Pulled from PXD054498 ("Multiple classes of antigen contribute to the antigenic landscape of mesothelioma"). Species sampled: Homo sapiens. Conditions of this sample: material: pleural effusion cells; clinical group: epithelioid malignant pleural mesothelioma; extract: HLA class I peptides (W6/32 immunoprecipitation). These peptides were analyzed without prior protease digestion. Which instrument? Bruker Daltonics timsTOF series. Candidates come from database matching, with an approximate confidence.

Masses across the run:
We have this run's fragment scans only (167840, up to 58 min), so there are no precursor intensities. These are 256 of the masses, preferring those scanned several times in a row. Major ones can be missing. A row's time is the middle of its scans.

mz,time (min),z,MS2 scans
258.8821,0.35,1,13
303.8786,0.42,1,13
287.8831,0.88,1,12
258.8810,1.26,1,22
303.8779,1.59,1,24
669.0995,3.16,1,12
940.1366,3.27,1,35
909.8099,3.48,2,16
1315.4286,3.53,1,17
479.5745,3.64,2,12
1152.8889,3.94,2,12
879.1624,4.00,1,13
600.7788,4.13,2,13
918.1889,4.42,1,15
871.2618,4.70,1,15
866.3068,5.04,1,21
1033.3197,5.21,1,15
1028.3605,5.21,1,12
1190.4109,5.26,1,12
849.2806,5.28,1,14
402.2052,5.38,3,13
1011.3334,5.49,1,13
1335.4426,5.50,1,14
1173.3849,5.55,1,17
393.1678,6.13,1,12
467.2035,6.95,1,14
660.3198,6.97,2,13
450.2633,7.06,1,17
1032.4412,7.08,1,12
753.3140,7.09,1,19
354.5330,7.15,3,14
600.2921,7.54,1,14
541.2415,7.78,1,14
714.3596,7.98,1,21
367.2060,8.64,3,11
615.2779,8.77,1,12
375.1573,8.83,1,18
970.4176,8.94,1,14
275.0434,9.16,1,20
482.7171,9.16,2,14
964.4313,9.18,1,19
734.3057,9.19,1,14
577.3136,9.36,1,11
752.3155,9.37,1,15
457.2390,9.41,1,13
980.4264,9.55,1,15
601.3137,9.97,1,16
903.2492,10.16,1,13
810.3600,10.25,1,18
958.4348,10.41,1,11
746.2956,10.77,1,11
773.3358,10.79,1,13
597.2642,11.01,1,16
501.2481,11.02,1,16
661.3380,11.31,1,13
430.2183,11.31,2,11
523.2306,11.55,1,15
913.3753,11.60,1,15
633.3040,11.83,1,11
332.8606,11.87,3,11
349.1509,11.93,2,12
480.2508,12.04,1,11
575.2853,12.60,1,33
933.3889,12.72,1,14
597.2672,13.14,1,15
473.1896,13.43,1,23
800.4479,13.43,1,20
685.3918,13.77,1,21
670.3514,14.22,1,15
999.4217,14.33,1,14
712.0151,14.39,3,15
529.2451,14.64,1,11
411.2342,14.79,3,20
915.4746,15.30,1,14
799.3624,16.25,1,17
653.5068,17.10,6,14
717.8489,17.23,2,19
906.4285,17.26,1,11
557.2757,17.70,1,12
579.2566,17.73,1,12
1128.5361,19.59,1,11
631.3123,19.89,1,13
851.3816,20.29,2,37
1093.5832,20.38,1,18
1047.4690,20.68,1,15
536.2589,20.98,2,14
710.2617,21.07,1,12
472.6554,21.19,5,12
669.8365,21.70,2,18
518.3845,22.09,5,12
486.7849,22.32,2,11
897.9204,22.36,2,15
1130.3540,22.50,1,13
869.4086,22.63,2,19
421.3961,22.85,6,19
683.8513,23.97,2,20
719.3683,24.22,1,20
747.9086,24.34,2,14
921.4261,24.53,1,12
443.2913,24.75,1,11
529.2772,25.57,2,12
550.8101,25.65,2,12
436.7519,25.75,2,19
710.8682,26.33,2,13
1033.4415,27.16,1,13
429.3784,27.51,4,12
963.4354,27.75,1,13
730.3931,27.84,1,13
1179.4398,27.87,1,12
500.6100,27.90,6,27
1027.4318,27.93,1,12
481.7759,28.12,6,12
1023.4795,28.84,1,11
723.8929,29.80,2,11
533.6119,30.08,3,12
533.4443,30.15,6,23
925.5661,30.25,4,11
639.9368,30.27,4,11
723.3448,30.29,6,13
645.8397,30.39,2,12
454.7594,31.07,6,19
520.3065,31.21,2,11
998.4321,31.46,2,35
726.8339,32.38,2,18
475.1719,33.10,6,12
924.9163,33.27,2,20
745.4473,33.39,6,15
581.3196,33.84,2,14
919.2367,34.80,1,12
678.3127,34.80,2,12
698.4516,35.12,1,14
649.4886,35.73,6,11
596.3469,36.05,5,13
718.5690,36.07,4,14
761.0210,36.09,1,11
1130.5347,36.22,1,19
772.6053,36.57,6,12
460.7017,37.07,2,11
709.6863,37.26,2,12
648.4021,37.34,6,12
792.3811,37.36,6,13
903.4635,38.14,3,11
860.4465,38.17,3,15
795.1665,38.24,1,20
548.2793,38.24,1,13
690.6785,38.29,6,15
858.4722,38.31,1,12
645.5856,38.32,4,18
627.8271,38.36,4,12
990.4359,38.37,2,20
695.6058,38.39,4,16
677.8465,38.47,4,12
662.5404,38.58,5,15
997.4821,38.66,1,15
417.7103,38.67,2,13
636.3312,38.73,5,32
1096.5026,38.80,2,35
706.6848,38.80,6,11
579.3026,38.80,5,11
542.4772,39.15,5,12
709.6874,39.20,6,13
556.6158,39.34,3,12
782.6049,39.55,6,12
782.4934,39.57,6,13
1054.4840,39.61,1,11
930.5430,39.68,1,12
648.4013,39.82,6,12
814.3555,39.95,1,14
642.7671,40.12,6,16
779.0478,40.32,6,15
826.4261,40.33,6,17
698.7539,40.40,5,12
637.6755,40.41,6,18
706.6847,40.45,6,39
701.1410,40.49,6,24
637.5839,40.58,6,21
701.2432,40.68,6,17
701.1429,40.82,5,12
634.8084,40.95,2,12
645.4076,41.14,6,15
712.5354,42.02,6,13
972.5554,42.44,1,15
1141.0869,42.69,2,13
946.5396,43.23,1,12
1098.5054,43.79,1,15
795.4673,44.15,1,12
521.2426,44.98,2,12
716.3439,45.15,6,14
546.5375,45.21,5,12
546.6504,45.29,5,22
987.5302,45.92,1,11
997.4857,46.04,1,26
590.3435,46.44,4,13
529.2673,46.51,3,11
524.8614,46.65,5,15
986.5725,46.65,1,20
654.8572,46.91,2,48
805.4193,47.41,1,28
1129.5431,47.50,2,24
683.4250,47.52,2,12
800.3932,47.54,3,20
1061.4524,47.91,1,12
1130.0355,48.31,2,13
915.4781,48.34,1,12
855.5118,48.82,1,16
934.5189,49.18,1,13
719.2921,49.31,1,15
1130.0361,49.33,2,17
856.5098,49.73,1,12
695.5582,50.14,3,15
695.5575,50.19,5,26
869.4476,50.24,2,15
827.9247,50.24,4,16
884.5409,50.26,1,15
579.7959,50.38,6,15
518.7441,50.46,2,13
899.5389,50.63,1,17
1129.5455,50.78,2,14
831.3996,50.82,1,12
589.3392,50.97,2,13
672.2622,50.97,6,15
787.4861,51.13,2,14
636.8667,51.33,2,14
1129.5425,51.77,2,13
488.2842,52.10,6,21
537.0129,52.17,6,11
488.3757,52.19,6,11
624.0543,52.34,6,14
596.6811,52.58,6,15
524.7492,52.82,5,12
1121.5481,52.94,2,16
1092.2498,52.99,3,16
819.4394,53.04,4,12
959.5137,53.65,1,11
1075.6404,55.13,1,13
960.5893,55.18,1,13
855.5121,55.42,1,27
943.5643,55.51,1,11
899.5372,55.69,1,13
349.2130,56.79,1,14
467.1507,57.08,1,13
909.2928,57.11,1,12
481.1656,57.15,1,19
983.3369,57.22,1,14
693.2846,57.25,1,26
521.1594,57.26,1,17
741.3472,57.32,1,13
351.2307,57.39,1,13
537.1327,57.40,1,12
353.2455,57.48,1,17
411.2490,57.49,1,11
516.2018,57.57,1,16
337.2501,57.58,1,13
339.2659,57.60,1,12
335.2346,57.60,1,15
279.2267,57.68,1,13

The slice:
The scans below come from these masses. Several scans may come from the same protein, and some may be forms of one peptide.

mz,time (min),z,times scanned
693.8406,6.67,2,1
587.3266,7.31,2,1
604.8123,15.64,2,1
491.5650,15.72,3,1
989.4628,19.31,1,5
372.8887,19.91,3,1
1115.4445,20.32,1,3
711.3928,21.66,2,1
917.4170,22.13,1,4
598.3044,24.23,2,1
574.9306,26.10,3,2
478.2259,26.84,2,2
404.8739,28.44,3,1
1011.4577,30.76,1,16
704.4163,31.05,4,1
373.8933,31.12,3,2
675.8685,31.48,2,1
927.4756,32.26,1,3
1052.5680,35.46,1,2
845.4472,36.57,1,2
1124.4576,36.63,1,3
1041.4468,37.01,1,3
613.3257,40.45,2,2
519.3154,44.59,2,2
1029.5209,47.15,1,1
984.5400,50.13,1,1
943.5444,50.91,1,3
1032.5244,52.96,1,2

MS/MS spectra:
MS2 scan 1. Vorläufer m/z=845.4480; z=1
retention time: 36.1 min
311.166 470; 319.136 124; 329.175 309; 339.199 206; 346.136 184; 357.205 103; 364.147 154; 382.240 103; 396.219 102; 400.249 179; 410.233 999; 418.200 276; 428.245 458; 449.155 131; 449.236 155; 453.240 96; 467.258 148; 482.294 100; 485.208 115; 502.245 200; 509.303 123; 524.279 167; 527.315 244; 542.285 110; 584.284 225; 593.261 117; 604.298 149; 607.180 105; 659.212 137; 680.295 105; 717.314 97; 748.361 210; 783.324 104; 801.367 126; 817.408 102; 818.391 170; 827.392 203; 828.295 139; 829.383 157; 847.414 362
Assignments:
  319.136 y(3)
  418.200 y(4)
  604.298 y(6)
  329.175 b(4)
  428.245 b(5)
  527.315 b(6)
  311.166 b(4)-H2O
  410.233 b(5)-H2O
  509.303 b(6)-H2O
  400.249 a(5)
  357.205 VASV internal
Interpretation: AVASVVGGW
Match probability: 98%
From: Dynein axonemal assembly factor 5 (DNAAF5, Q86Y56)

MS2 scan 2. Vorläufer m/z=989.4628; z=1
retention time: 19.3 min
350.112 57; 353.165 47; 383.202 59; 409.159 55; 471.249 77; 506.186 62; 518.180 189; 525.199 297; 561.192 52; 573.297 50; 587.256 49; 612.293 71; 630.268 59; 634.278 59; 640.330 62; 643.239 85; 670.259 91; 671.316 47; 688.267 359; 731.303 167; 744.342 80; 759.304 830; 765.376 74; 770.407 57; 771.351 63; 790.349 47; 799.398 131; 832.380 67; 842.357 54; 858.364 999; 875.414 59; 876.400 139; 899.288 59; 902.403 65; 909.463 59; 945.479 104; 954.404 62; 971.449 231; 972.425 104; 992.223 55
Assignments:
  765.376 y(7)
  902.403 y(8)
  353.165 b(3)
  525.199 b(5)
  688.267 b(6)
  759.304 b(7)
  858.364 b(8)
  670.259 b(6)-H2O
  731.303 a(7)
  971.449 precursor-H2O
  972.425 precursor-NH3
Interpretation: SHQGDYAVL
Match probability: 99%
From: L-aminoadipate-semialdehyde dehydrogenase-phosphopantetheinyl transferase (AASDHPPT, Q9NRN7)

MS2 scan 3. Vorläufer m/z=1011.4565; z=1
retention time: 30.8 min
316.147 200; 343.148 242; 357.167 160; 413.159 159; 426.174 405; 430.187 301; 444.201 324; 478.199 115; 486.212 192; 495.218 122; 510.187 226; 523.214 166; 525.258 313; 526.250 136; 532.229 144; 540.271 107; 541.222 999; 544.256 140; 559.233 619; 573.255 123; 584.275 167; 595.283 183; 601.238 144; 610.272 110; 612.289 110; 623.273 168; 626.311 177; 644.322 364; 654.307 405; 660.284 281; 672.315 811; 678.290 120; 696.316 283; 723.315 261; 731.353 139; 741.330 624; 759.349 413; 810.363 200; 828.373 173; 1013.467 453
Assignments:
  696.316 y(6)
  316.147 b(3)
  444.201 b(4)
  559.233 b(5)
  672.315 b(6)
  759.349 b(7)
  541.222 b(5)-H2O
  654.307 b(6)-H2O
  741.330 b(7)-H2O
  828.373 b(8)-H2O
  644.322 a(6)
  731.353 a(7)
  430.187 SVQD internal
Interpretation: ESVQDLSSF
Match probability: 99%
From: V-type proton ATPase subunit H (ATP6V1H, Q9UI12)

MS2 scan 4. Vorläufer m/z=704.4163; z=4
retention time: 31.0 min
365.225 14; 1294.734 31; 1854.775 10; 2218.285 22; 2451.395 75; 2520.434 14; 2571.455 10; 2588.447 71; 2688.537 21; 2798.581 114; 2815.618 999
Assignments: -
Interpretation: no confident match

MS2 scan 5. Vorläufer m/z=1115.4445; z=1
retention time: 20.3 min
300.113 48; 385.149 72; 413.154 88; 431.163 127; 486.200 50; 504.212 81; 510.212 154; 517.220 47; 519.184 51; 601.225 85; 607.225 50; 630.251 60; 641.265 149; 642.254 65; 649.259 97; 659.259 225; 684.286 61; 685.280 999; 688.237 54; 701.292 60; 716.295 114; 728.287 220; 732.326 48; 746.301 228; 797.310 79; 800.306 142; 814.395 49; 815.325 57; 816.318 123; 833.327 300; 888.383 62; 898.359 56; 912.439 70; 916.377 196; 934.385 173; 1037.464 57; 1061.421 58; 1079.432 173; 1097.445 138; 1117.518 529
Assignments:
  685.280 y(6)
  800.306 y(7)
  431.163 b(4)
  659.259 b(6)
  746.301 b(7)
  833.327 b(8)
  934.385 b(9)
  510.212 b(5)-H2O
  641.265 b(6)-H2O
  728.287 b(7)-H2O
  815.325 b(8)-H2O
  916.377 b(9)-H2O
  1097.445 precursor-H2O
  300.113 SDP internal
  504.212 PMSST internal
Interpretation: EVSDPMSSTY
Match probability: 99%
From: Calpastatin (CAST, P20810)

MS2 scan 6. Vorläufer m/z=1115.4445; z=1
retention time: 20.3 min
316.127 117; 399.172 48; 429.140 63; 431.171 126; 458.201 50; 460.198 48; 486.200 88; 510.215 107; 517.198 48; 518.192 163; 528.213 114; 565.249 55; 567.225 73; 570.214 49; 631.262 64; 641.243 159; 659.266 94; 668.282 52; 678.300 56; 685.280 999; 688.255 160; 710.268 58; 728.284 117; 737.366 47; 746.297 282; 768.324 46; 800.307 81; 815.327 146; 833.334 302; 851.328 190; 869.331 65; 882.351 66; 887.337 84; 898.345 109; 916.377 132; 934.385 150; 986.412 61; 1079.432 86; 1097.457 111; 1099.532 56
The same precursor as scan 5 and at about the same time. Shared peaks include that scan's b(4), b(6), b(7), b(8), b(9), y(6) and y(7).
Assignments:
  685.280 y(6)
  800.307 y(7)
  887.337 y(8)
  986.412 y(9)
  431.171 b(4)
  528.213 b(5)
  659.266 b(6)
  746.297 b(7)
  833.334 b(8)
  934.385 b(9)
  570.214 y(5)-H2O
  869.331 y(8)-H2O
  510.215 b(5)-H2O
  641.243 b(6)-H2O
  728.284 b(7)-H2O
  815.327 b(8)-H2O
  916.377 b(9)-H2O
  631.262 a(6)
  1097.457 precursor-H2O
  316.127 PMS internal
Interpretation: EVSDPMSSTY
Match probability: 99%
From: Calpastatin (CAST, P20810)

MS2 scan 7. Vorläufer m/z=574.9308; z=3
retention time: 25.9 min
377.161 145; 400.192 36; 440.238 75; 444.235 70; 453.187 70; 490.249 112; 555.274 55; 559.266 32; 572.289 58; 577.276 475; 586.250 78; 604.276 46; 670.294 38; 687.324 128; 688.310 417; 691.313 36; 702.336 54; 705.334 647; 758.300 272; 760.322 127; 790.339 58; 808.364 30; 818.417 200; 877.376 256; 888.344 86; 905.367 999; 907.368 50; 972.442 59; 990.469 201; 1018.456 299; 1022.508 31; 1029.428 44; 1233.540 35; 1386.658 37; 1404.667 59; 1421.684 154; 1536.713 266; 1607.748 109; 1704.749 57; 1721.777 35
Assignments:
  905.367 y(8)
  453.187 y(8) 2+
  688.310 y(12) 2+
  577.276 b(5)
  705.334 b(6)
  818.417 b(7)
  1018.456 b(9)
  888.344 y(8)-NH3
  559.266 b(5)-H2O
  687.324 b(6)-H2O
  990.469 a(9)
Interpretation: EFAQTQLAEQGEESR
Match probability: 60%
From: Glucose-induced degradation protein 8 homolog (GID8, Q9NWU2), if the peptide is right

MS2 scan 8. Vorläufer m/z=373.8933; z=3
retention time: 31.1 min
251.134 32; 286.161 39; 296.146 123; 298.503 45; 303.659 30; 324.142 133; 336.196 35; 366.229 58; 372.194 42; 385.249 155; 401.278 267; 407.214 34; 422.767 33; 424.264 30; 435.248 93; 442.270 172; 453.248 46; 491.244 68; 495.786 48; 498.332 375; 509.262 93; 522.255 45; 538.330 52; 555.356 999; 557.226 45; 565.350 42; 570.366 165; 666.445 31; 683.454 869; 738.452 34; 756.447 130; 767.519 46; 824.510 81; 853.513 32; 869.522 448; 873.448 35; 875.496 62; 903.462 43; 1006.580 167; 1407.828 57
Assignments:
  401.278 y(3)
  498.332 y(4)
  555.356 y(5)
  683.454 y(6)
  869.522 y(7)
  1006.580 y(8)
  336.196 y(8) 3+
  538.330 y(5)-NH3
  296.146 HW-CO internal
  324.142 HW internal
  372.194 WKG internal
  424.264 GPLR internal
  509.262 HWKG internal
Interpretation: IHWKGPLRL
Match probability: 99%
From: Presenilin-1 (PSEN1, P49768)

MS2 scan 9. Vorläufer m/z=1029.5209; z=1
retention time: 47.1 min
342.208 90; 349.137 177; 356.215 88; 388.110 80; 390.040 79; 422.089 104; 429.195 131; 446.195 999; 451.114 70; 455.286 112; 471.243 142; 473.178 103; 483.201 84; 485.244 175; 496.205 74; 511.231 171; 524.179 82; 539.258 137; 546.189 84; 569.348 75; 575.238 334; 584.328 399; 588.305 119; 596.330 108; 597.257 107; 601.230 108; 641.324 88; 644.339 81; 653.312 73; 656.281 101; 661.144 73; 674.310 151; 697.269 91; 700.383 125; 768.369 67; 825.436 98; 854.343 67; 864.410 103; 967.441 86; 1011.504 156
Assignments:
  349.137 y(3)
  446.195 y(4)
  575.238 y(5)
  674.310 y(6)
  356.215 b(3)
  455.286 b(4)
  584.328 b(5)
  825.436 b(8)
  656.281 y(6)-H2O
  1011.504 precursor-H2O
  471.243 ELVE internal
Interpretation: LELVEPSGW
Match probability: 99%
From: Anaphase-promoting complex subunit 10 (ANAPC10, Q9UM13)

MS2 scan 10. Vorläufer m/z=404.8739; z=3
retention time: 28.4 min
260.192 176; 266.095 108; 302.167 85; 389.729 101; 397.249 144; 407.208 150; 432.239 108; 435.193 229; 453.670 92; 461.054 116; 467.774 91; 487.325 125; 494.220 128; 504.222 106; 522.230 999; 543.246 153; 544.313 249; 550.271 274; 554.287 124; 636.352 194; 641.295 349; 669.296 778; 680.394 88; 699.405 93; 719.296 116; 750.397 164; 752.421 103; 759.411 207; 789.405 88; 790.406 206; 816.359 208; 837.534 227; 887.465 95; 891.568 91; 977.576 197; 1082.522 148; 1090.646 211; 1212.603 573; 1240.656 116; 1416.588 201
Assignments:
  260.192 y(2)
  397.249 y(3)
  544.313 y(4)
  389.729 y(6) 2+
  435.193 b(3)
  522.230 b(4)
  669.296 b(5)
  816.359 b(6)
  504.222 b(4)-H2O
  407.208 a(3)
  641.295 a(5)
  1212.603 precursor
Interpretation: DRYSFFHKL
Match probability: 99%
From: Dynein axonemal assembly factor 5 (DNAAF5, Q86Y56)

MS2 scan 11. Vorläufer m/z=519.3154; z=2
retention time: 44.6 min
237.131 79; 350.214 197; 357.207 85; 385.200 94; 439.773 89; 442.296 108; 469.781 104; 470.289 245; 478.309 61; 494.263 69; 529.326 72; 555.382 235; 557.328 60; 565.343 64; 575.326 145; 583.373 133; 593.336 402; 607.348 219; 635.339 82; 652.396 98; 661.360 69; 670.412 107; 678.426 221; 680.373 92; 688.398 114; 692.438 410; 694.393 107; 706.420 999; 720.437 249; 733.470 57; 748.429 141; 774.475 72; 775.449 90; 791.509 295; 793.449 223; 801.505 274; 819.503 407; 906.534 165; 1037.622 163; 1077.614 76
Assignments:
  801.505 y(7)
  469.781 y(8) 2+
  237.131 b(2)
  350.214 b(3)
  478.309 b(4)
  593.336 b(5)
  706.420 b(6)
  819.503 b(7)
  906.534 b(8)
  670.412 y(6)-H2O
  575.326 b(5)-H2O
  565.343 a(5)
  678.426 a(6)
  791.509 a(7)
  1037.622 precursor
  357.207 LKD internal
  470.289 LKDL internal
  494.263 HLKD internal
Interpretation: VHLKDLISL
Match probability: 99%
From: RAS guanyl-releasing protein 1 (RASGRP1, O95267)

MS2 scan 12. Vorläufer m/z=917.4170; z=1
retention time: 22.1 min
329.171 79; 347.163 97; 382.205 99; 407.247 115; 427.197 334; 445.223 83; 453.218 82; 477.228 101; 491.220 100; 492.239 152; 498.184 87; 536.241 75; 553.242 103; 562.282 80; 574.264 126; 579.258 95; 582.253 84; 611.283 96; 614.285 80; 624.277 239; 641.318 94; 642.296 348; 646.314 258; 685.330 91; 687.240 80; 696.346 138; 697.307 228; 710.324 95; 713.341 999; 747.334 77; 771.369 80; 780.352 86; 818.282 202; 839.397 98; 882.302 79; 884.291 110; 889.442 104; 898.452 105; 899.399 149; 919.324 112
Assignments:
  347.163 y(3)
  491.220 y(5)
  562.282 y(6)
  780.352 y(8)
  427.197 b(4)
  642.296 b(7)
  713.341 b(8)
  553.242 b(6)-H2O
  624.277 b(7)-H2O
  685.330 a(8)
  899.399 precursor-H2O
Interpretation: HAFAGSAAW
Match probability: 99%
From: Protein tyrosine phosphatase receptor type C-associated protein (PTPRCAP, Q14761)

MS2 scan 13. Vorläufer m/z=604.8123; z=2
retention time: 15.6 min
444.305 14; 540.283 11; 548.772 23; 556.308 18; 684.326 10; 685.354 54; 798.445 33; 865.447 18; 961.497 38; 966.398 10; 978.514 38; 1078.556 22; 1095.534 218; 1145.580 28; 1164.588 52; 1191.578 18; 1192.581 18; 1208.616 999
Assignments:
  444.305 y(3)
  978.514 y(7)
  556.308 y(4)-NH3
  685.354 y(5)-NH3
  798.445 y(6)-NH3
  961.497 y(7)-NH3
  1208.616 precursor
Interpretation: TEYLEERRI
Match probability: 90%
From: Heat shock protein HSP 90-alpha (HSP90AA1, P07900)

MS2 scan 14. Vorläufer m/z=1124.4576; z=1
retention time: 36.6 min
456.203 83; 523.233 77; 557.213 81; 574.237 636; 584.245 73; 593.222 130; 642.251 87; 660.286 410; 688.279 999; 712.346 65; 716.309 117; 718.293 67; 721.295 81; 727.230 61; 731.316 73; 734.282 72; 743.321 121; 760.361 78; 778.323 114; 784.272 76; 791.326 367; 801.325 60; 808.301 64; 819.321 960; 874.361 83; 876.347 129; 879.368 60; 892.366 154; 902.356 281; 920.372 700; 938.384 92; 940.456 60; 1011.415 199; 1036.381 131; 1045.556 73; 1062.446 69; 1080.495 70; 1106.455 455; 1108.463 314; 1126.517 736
Assignments:
  574.237 y(4)
  721.295 y(5)
  778.323 y(6)
  892.366 y(7)
  688.279 b(6)
  819.321 b(7)
  920.372 b(8)
  874.361 y(7)-H2O
  902.356 b(8)-H2O
  660.286 a(6)
  791.326 a(7)
  1106.455 precursor-H2O
Interpretation: MTNGFHMTW
Match probability: 99%
From: Tubulin polyglutamylase complex subunit 2 (TPGS2, Q68CL5)

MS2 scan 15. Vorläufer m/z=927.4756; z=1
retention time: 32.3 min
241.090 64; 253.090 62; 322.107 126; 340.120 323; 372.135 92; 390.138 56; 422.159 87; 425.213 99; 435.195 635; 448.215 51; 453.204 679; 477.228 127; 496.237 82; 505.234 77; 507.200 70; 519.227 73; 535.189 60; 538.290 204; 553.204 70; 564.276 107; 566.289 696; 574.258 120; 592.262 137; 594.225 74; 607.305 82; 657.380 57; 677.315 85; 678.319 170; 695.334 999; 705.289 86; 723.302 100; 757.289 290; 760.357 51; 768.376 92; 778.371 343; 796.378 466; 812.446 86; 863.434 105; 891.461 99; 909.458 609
Assignments:
  812.446 y(7)
  253.090 b(2)
  340.120 b(3)
  453.204 b(4)
  566.289 b(5)
  695.334 b(6)
  796.378 b(7)
  657.380 y(6)-H2O
  435.195 b(4)-H2O
  677.315 b(6)-H2O
  778.371 b(7)-H2O
  425.213 a(4)
  538.290 a(5)
  768.376 a(7)
  909.458 precursor-H2O
Interpretation: DHSIIETL
Match probability: 99%
From: Heat shock protein HSP 90-alpha (HSP90AA1, P07900)
Probably mixed in: AVYGGGSMW (1+, m/z 927.40): b(5) 448.215, b(6) 505.234, b(7) 592.262, y(6) 594.225, b(8) 723.302, y(7) 757.289

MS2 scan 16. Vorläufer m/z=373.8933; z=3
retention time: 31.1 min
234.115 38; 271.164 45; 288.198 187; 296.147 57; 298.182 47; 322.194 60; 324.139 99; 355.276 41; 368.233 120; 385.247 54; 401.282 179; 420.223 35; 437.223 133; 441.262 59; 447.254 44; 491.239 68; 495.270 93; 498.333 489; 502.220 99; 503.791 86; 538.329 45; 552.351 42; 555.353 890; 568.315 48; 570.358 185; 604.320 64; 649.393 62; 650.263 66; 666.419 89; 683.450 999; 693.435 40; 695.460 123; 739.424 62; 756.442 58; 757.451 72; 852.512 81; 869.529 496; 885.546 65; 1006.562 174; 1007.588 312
Same precursor as scan 8 and at about the same time. The peaks in common include scan 8's y(3), y(4), y(5), y(6) and y(7).
Assignments:
  288.198 y(2)
  401.282 y(3)
  498.333 y(4)
  555.353 y(5)
  683.450 y(6)
  869.529 y(7)
  503.791 y(8) 2+
  437.223 b(3)
  538.329 y(5)-NH3
  666.419 y(6)-NH3
  604.320 b(5)-H2O
  296.147 HW-CO internal
  324.139 HW internal
Interpretation: IHWKGPLRL
Match probability: 99%
From: Presenilin-1 (PSEN1, P49768)

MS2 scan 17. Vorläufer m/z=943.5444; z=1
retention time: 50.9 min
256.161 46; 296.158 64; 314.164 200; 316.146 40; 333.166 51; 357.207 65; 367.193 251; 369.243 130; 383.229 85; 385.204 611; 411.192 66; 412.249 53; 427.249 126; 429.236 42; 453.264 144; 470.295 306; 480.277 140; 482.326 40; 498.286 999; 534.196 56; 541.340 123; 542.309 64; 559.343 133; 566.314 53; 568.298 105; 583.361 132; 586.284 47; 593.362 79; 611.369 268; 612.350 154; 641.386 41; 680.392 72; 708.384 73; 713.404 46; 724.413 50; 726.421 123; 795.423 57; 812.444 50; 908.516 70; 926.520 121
Assignments:
  333.166 y(3)
  559.343 y(5)
  314.164 b(3)
  385.204 b(4)
  498.286 b(5)
  611.369 b(6)
  812.444 b(8)
  429.236 y(4)-NH3
  542.309 y(5)-NH3
  726.421 y(7)-NH3
  367.193 b(4)-H2O
  480.277 b(5)-H2O
  593.362 b(6)-H2O
  708.384 b(7)-NH3
  795.423 b(8)-NH3
  357.207 a(4)
  470.295 a(5)
  926.520 precursor-NH3
  256.161 AIA internal
  369.243 AIAL internal
  412.249 ALIN internal
Interpretation: EAIALINSL
Match probability: 99%
From: Glucose-induced degradation protein 8 homolog (GID8, Q9NWU2)

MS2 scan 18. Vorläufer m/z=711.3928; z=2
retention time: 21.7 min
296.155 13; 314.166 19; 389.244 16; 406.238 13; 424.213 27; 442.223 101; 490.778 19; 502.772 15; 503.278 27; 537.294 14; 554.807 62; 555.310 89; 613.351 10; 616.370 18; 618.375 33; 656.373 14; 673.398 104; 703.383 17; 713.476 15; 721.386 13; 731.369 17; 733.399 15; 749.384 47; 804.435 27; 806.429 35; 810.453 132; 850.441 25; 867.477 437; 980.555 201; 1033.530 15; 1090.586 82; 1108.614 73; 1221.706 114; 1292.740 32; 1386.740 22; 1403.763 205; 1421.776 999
Assignments:
  389.244 y(3)
  616.370 y(5)
  673.398 y(6)
  810.453 y(7)
  867.477 y(8)
  980.555 y(9)
  490.778 y(9) 2+
  1108.614 y(10)
  554.807 y(10) 2+
  1221.706 y(11)
  1292.740 y(12)
  314.166 b(3)
  442.223 b(4)
  555.310 b(5)
  749.384 b(7)
  806.429 b(8)
  1033.530 b(10)
  656.373 y(6)-NH3
  850.441 y(8)-NH3
  1090.586 y(10)-H2O
  296.155 b(3)-H2O
  424.213 b(4)-H2O
  537.294 b(5)-H2O
  731.369 b(7)-H2O
  721.386 a(7)
  1421.776 precursor
Interpretation: EAIQIGHGNIITR
Match probability: 99%
From: Z-DNA-binding protein 1 (ZBP1, Q9H171)

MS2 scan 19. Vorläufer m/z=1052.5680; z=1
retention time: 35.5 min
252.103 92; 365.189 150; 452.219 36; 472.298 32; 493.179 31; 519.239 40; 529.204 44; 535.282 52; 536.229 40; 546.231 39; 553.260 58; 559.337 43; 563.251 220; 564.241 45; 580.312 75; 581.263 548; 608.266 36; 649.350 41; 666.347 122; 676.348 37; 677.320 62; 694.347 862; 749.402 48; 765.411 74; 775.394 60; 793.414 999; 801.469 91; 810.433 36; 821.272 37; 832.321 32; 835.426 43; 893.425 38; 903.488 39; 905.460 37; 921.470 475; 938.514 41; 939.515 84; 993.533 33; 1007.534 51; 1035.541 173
Assignments:
  472.298 y(4)
  801.469 y(7)
  938.514 y(8)
  252.103 b(2)
  365.189 b(3)
  452.219 b(4)
  581.263 b(5)
  694.347 b(6)
  793.414 b(7)
  921.470 b(8)
  563.251 b(5)-H2O
  564.241 b(5)-NH3
  676.348 b(6)-H2O
  677.320 b(6)-NH3
  775.394 b(7)-H2O
  553.260 a(5)
  666.347 a(6)
  765.411 a(7)
  1035.541 precursor-NH3
Interpretation: NHISELVQL
Match probability: 99%
From: RAS guanyl-releasing protein 1 (RASGRP1, O95267)

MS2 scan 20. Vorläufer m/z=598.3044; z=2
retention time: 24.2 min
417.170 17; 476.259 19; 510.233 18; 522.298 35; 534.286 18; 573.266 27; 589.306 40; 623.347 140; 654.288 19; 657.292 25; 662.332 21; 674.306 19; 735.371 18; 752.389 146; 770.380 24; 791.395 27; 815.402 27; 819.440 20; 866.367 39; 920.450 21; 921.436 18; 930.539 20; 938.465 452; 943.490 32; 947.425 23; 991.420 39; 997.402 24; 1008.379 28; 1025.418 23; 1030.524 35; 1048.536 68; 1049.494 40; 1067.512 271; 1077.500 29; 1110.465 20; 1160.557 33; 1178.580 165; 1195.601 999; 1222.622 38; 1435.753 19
Assignments:
  522.298 y(4)
  623.347 y(5)
  752.389 y(6)
  938.465 y(7)
  1067.512 y(8)
  573.266 b(4)
  674.306 b(5)
  943.490 b(7)
  1030.524 b(8)
  735.371 y(6)-NH3
  920.450 y(7)-H2O
  921.436 y(7)-NH3
  1049.494 y(8)-H2O
  657.292 b(5)-NH3
  770.380 b(6)-NH3
  589.306 precursor-H2O 2+
  1195.601 precursor
  417.170 WET internal
Interpretation: KEWETIRSF
Match probability: 99%
From: L-aminoadipate-semialdehyde dehydrogenase-phosphopantetheinyl transferase (AASDHPPT, Q9NRN7)

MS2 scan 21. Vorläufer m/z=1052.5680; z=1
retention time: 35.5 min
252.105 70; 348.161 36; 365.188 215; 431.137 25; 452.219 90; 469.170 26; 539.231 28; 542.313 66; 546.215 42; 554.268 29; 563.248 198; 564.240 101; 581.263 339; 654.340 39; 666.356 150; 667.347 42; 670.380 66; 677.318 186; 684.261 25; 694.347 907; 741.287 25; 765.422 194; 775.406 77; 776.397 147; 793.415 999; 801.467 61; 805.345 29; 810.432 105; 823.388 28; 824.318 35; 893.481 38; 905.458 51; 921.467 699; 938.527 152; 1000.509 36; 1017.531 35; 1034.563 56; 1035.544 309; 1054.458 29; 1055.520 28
The same precursor as scan 19 and at about the same time. The peaks in common include that scan's b(3), b(4), b(5), b(6), b(7), b(8), y(7) and y(8).
Assignments:
  801.467 y(7)
  938.527 y(8)
  252.105 b(2)
  365.188 b(3)
  452.219 b(4)
  581.263 b(5)
  694.347 b(6)
  793.415 b(7)
  921.467 b(8)
  670.380 y(6)-H2O
  563.248 b(5)-H2O
  564.240 b(5)-NH3
  677.318 b(6)-NH3
  775.406 b(7)-H2O
  776.397 b(7)-NH3
  666.356 a(6)
  765.422 a(7)
  893.481 a(8)
  1034.563 precursor-H2O
  1035.544 precursor-NH3
Interpretation: NHISELVQL
Match probability: 99%
From: RAS guanyl-releasing protein 1 (RASGRP1, O95267)

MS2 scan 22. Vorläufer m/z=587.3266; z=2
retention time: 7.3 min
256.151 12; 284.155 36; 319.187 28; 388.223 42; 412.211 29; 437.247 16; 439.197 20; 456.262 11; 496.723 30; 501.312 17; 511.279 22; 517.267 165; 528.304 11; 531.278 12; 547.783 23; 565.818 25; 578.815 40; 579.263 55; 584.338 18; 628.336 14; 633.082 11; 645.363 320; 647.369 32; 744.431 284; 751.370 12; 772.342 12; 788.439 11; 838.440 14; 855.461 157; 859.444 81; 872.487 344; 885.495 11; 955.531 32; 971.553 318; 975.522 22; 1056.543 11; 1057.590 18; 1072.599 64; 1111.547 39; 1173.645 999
Assignments:
  388.223 y(3)
  517.267 y(4)
  645.363 y(5)
  744.431 y(6)
  872.487 y(7)
  971.553 y(8)
  1072.599 y(9)
  885.495 b(8)
  628.336 y(5)-NH3
  855.461 y(7)-NH3
  284.155 b(3)-H2O
  412.211 b(4)-H2O
  511.279 b(5)-H2O
  578.815 precursor-NH3 2+
  1173.645 precursor
Interpretation: TTVQVKEVNR
Match probability: 99%
From: LIM domain kinase 2 (LIMK2, P53671)

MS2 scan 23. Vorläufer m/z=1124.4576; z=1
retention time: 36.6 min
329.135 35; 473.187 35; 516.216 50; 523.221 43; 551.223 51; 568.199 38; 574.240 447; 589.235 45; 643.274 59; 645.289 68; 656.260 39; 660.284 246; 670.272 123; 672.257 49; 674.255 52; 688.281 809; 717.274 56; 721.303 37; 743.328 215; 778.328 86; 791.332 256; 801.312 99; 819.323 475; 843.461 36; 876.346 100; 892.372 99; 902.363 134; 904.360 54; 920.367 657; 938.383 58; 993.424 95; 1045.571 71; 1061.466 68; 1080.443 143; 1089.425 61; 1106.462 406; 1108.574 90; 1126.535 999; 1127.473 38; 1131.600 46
Same precursor as scan 14 and at about the same time. Recurring here: scan 14's b(6), b(7), b(8), y(4), y(5), y(6) and y(7).
Assignments:
  574.240 y(4)
  721.303 y(5)
  778.328 y(6)
  892.372 y(7)
  993.424 y(8)
  551.223 b(5)
  688.281 b(6)
  819.323 b(7)
  920.367 b(8)
  670.272 b(6)-H2O
  801.312 b(7)-H2O
  902.363 b(8)-H2O
  523.221 a(5)
  660.284 a(6)
  791.332 a(7)
  473.187 GFHM internal
Interpretation: MTNGFHMTW
Match probability: 99%
From: Tubulin polyglutamylase complex subunit 2 (TPGS2, Q68CL5)

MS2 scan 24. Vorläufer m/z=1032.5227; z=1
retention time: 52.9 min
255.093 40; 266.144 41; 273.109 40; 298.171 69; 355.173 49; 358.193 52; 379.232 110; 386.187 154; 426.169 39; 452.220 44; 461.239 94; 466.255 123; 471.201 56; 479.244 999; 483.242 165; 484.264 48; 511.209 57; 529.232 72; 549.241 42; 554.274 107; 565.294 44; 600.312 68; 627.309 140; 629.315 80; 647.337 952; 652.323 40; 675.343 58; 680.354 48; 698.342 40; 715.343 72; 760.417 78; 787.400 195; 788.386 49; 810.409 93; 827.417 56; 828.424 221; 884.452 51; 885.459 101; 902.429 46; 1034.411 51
Assignments:
  479.244 y(4)
  647.337 y(6)
  760.417 y(7)
  273.109 b(2)
  386.187 b(3)
  483.242 b(4)
  554.274 b(5)
  461.239 y(4)-H2O
  629.315 y(6)-H2O
  358.193 a(3)
  266.144 PAP internal
  298.171 PLS internal
  379.232 LPAP internal
  466.255 PAPLS internal
Interpretation: (ac)-TELPAPLSY
Match probability: 98%
From: Presenilin-1 (PSEN1, P49768)

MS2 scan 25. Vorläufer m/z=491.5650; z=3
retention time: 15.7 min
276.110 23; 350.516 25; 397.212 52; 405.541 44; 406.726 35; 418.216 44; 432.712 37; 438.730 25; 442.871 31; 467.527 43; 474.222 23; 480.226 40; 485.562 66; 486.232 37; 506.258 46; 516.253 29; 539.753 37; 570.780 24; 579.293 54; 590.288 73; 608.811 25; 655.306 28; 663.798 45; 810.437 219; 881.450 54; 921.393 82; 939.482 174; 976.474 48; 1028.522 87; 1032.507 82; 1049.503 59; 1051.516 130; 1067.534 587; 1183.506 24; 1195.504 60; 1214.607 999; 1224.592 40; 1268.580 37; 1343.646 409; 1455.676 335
Assignments:
  418.216 y(3)
  810.437 y(6)
  939.482 y(7)
  1067.534 y(8)
  1214.607 y(9)
  405.541 y(9) 3+
  1343.646 y(10)
  397.212 y(6)-NH3 2+
  485.562 precursor-H2O 3+
Interpretation: EEFQEHRVGRW
Match probability: 98%
From: tRNA (adenine(58)-N(1))-methyltransferase catalytic subunit TRMT61A (TRMT61A, Q96FX7)

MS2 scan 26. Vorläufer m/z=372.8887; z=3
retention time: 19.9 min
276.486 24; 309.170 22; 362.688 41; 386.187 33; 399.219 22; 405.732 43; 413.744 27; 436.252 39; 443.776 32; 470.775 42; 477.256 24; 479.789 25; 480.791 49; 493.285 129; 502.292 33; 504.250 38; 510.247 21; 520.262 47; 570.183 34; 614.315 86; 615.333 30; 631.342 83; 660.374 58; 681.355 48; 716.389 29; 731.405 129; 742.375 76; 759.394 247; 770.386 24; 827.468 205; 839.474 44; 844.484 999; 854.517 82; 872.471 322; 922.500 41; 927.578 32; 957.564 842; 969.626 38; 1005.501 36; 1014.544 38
Assignments: -
Interpretation: none found

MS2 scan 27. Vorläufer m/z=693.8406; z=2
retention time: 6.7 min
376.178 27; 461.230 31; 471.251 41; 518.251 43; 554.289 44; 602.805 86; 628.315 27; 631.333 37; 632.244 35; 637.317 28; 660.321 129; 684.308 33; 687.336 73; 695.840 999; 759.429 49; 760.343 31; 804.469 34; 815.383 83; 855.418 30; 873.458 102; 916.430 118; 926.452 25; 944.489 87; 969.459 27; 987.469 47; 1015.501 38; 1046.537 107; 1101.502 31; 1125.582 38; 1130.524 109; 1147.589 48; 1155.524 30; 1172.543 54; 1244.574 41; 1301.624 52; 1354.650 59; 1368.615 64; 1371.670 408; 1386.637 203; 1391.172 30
Assignments:
  461.230 y(4)
  815.383 y(7)
  916.430 y(8)
  987.469 y(9)
  1101.502 y(10)
  1172.543 y(11)
  471.251 b(5)
  926.452 b(9)
  1125.582 b(11)
  969.459 y(9)-H2O
  1155.524 y(11)-NH3
  554.289 b(6)-H2O
  684.308 b(7)-NH3
Interpretation: ITANATEPQKAEN
Match probability: 99%
From: FXYD domain-containing ion transport regulator 6 (FXYD6, Q9H0Q3)

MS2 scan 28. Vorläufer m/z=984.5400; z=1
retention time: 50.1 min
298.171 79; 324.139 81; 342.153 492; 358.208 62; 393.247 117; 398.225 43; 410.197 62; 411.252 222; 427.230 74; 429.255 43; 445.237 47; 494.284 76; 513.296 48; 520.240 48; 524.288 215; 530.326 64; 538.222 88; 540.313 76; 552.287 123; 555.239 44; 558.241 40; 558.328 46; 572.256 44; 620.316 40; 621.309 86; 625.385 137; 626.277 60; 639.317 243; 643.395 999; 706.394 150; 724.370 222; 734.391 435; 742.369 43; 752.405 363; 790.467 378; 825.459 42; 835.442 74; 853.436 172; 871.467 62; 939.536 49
Assignments:
  643.395 y(6)
  790.467 y(7)
  342.153 b(3)
  552.287 b(5)
  639.317 b(6)
  752.405 b(7)
  625.385 y(6)-H2O
  621.309 b(6)-H2O
  734.391 b(7)-H2O
  835.442 b(8)-H2O
  524.288 a(5)
  298.171 PLS internal
  358.208 FPL internal
  411.252 PLSI internal
  445.237 FPLS internal
Interpretation: GHFPLSITL
Match probability: 99%
From: Probable ATP-dependent RNA helicase DDX60 (DDX60, Q8IY21)

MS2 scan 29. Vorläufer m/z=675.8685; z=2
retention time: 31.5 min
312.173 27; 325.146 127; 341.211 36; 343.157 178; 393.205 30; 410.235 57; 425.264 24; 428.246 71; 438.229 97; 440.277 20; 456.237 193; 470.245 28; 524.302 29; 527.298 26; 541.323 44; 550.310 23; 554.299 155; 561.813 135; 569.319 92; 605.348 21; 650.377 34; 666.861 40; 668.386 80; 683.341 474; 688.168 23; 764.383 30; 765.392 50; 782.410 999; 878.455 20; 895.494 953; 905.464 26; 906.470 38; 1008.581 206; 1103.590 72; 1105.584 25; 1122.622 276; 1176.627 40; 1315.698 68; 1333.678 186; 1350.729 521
Assignments:
  312.173 y(2)
  425.264 y(3)
  554.299 y(4)
  683.341 y(5)
  782.410 y(6)
  895.494 y(7)
  1008.581 y(8)
  1122.622 y(9)
  561.813 y(9) 2+
  343.157 b(3)
  456.237 b(4)
  569.319 b(5)
  668.386 b(6)
  1176.627 b(10)
  764.383 y(6)-H2O
  765.392 y(6)-NH3
  878.455 y(7)-NH3
  1105.584 y(9)-NH3
  325.146 b(3)-H2O
  438.229 b(4)-H2O
  650.377 b(6)-H2O
  428.246 a(4)
  541.323 a(5)
  666.861 precursor-H2O 2+
  1350.729 precursor
  341.211 NLL internal
  440.277 VNLL internal
Interpretation: EVNLLVEEIHR
Match probability: 99%
From: Costars family protein ABRACL (ABRACL, Q9P1F3)

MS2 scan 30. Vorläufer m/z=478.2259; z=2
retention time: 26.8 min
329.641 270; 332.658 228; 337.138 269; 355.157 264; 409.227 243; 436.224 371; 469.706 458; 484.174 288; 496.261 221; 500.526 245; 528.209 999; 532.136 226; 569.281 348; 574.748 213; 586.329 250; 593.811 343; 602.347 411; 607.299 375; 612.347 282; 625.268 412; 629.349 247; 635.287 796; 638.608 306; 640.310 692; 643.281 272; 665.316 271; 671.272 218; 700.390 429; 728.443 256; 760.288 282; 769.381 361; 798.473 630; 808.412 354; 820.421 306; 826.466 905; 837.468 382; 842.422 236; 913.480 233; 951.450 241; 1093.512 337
Assignments:
  569.281 y(5)
  640.310 y(6)
  769.381 y(7)
  469.706 precursor-NH3 2+
Interpretation: WEAVGHAW
Match probability: 80%
From: tRNA (adenine(58)-N(1))-methyltransferase catalytic subunit TRMT61A (TRMT61A, Q96FX7), if the peptide is right

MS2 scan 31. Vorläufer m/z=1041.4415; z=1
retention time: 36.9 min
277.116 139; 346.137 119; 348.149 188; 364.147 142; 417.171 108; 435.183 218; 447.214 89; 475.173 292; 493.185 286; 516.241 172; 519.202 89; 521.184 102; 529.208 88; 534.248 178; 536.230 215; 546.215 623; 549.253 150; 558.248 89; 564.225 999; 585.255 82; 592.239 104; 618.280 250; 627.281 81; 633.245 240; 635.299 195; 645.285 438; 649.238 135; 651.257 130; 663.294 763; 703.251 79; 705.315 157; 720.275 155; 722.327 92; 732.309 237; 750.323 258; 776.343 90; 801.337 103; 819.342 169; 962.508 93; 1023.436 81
Assignments:
  364.147 b(3)
  493.185 b(4)
  564.225 b(5)
  663.294 b(6)
  750.323 b(7)
  475.173 b(4)-H2O
  546.215 b(5)-H2O
  645.285 b(6)-H2O
  732.309 b(7)-H2O
  819.342 b(8)-H2O
  536.230 a(5)
  635.299 a(6)
  722.327 a(7)
  1023.436 precursor-H2O
  277.116 FE internal
  348.149 FEA internal
  435.183 SFEA internal
  447.214 FEAV internal
Interpretation: ESFEAVSSW
Match probability: 99%
From: Ras-related protein Rab-23 (RAB23, Q9ULC3)

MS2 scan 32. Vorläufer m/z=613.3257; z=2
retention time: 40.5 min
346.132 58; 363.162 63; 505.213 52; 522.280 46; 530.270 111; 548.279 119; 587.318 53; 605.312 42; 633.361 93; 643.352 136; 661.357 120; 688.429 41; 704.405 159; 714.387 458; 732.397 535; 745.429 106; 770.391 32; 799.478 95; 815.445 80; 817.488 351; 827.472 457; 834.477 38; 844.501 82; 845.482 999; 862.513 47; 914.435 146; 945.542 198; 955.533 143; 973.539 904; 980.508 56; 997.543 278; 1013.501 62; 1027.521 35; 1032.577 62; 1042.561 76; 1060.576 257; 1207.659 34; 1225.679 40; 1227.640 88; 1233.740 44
Assignments:
  834.477 y(7)
  997.543 y(8)
  548.279 b(4)
  661.357 b(5)
  732.397 b(6)
  845.482 b(7)
  973.539 b(8)
  1060.576 b(9)
  363.162 y(3)-H2O
  980.508 y(8)-NH3
  530.270 b(4)-H2O
  643.352 b(5)-H2O
  714.387 b(6)-H2O
  827.472 b(7)-H2O
  955.533 b(8)-H2O
  1042.561 b(9)-H2O
  522.280 b(9)-NH3 2+
  633.361 a(5)
  704.405 a(6)
  817.488 a(7)
  945.542 a(8)
  1032.577 a(9)
Interpretation: EVYRLAIQSF
Match probability: 99%
From: Zinc finger protein Rlf (RLF, Q13129)

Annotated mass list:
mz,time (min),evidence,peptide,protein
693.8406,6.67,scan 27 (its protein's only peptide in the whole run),ITANATEPQKAEN,FXYD6 (rests on one peptide)
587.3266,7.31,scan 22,TTVQVKEVNR,LIMK2
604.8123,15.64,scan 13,TEYLEERRI,HSP90AA1
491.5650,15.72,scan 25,EEFQEHRVGRW,TRMT61A
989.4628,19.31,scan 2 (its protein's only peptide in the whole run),SHQGDYAVL,AASDHPPT (rests on one peptide)
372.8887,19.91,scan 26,unknown,-
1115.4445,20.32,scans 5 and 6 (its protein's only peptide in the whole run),EVSDPMSSTY,CAST (rests on one peptide)
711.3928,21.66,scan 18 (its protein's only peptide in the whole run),EAIQIGHGNIITR,ZBP1 (rests on one peptide)
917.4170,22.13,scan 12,HAFAGSAAW,PTPRCAP
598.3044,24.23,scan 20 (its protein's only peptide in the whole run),KEWETIRSF,AASDHPPT (rests on one peptide)
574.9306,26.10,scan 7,EFAQTQLAEQGEESR (uncertain),"GID8, if the peptide is right"
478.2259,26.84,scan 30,WEAVGHAW (uncertain),"TRMT61A, if the peptide is right"
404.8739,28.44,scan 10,DRYSFFHKL,DNAAF5
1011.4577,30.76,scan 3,ESVQDLSSF,ATP6V1H
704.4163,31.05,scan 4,unknown,-
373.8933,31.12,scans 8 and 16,IHWKGPLRL,PSEN1
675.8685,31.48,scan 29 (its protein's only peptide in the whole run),EVNLLVEEIHR,ABRACL (rests on one peptide)
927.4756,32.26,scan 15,DHSIIETL,HSP90AA1
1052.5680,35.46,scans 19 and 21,NHISELVQL,RASGRP1
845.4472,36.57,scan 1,AVASVVGGW,DNAAF5
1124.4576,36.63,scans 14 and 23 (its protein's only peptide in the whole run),MTNGFHMTW,TPGS2 (rests on one peptide)
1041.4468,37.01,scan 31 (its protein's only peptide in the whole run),ESFEAVSSW,RAB23 (rests on one peptide)
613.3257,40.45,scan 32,EVYRLAIQSF,RLF
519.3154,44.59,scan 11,VHLKDLISL,RASGRP1
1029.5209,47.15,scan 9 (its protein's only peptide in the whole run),LELVEPSGW,ANAPC10 (rests on one peptide)
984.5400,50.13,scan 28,GHFPLSITL,DDX60
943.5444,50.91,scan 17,EAIALINSL,GID8
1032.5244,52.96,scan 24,(ac)-TELPAPLSY,PSEN1

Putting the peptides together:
- Scans 1 and 10: 2 peptides of Dynein axonemal assembly factor 5 (DNAAF5, Q86Y56). These scans cover residues 264-272 and 278-286 of its 855 residues.
- Scans 2 and 20: 2 peptides of L-aminoadipate-semialdehyde dehydrogenase-phosphopantetheinyl transferase (AASDHPPT, Q9NRN7). These scans cover residues 110-118 and 155-163 of its 309 residues.
- Scans 8, 16 and 24: 2 peptides of Presenilin-1 (PSEN1, P49768). These scans cover residues 2-10 and 213-221 of its 467 residues.
- Scans 11, 19 and 21: 2 peptides of RAS guanyl-releasing protein 1 (RASGRP1, O95267). These scans cover residues 357-365 and 388-396 of its 797 residues.
- Scans 13 and 15: 2 peptides of Heat shock protein HSP 90-alpha (HSP90AA1, P07900). These scans cover residues 195-203 and 639-646 of its 732 residues.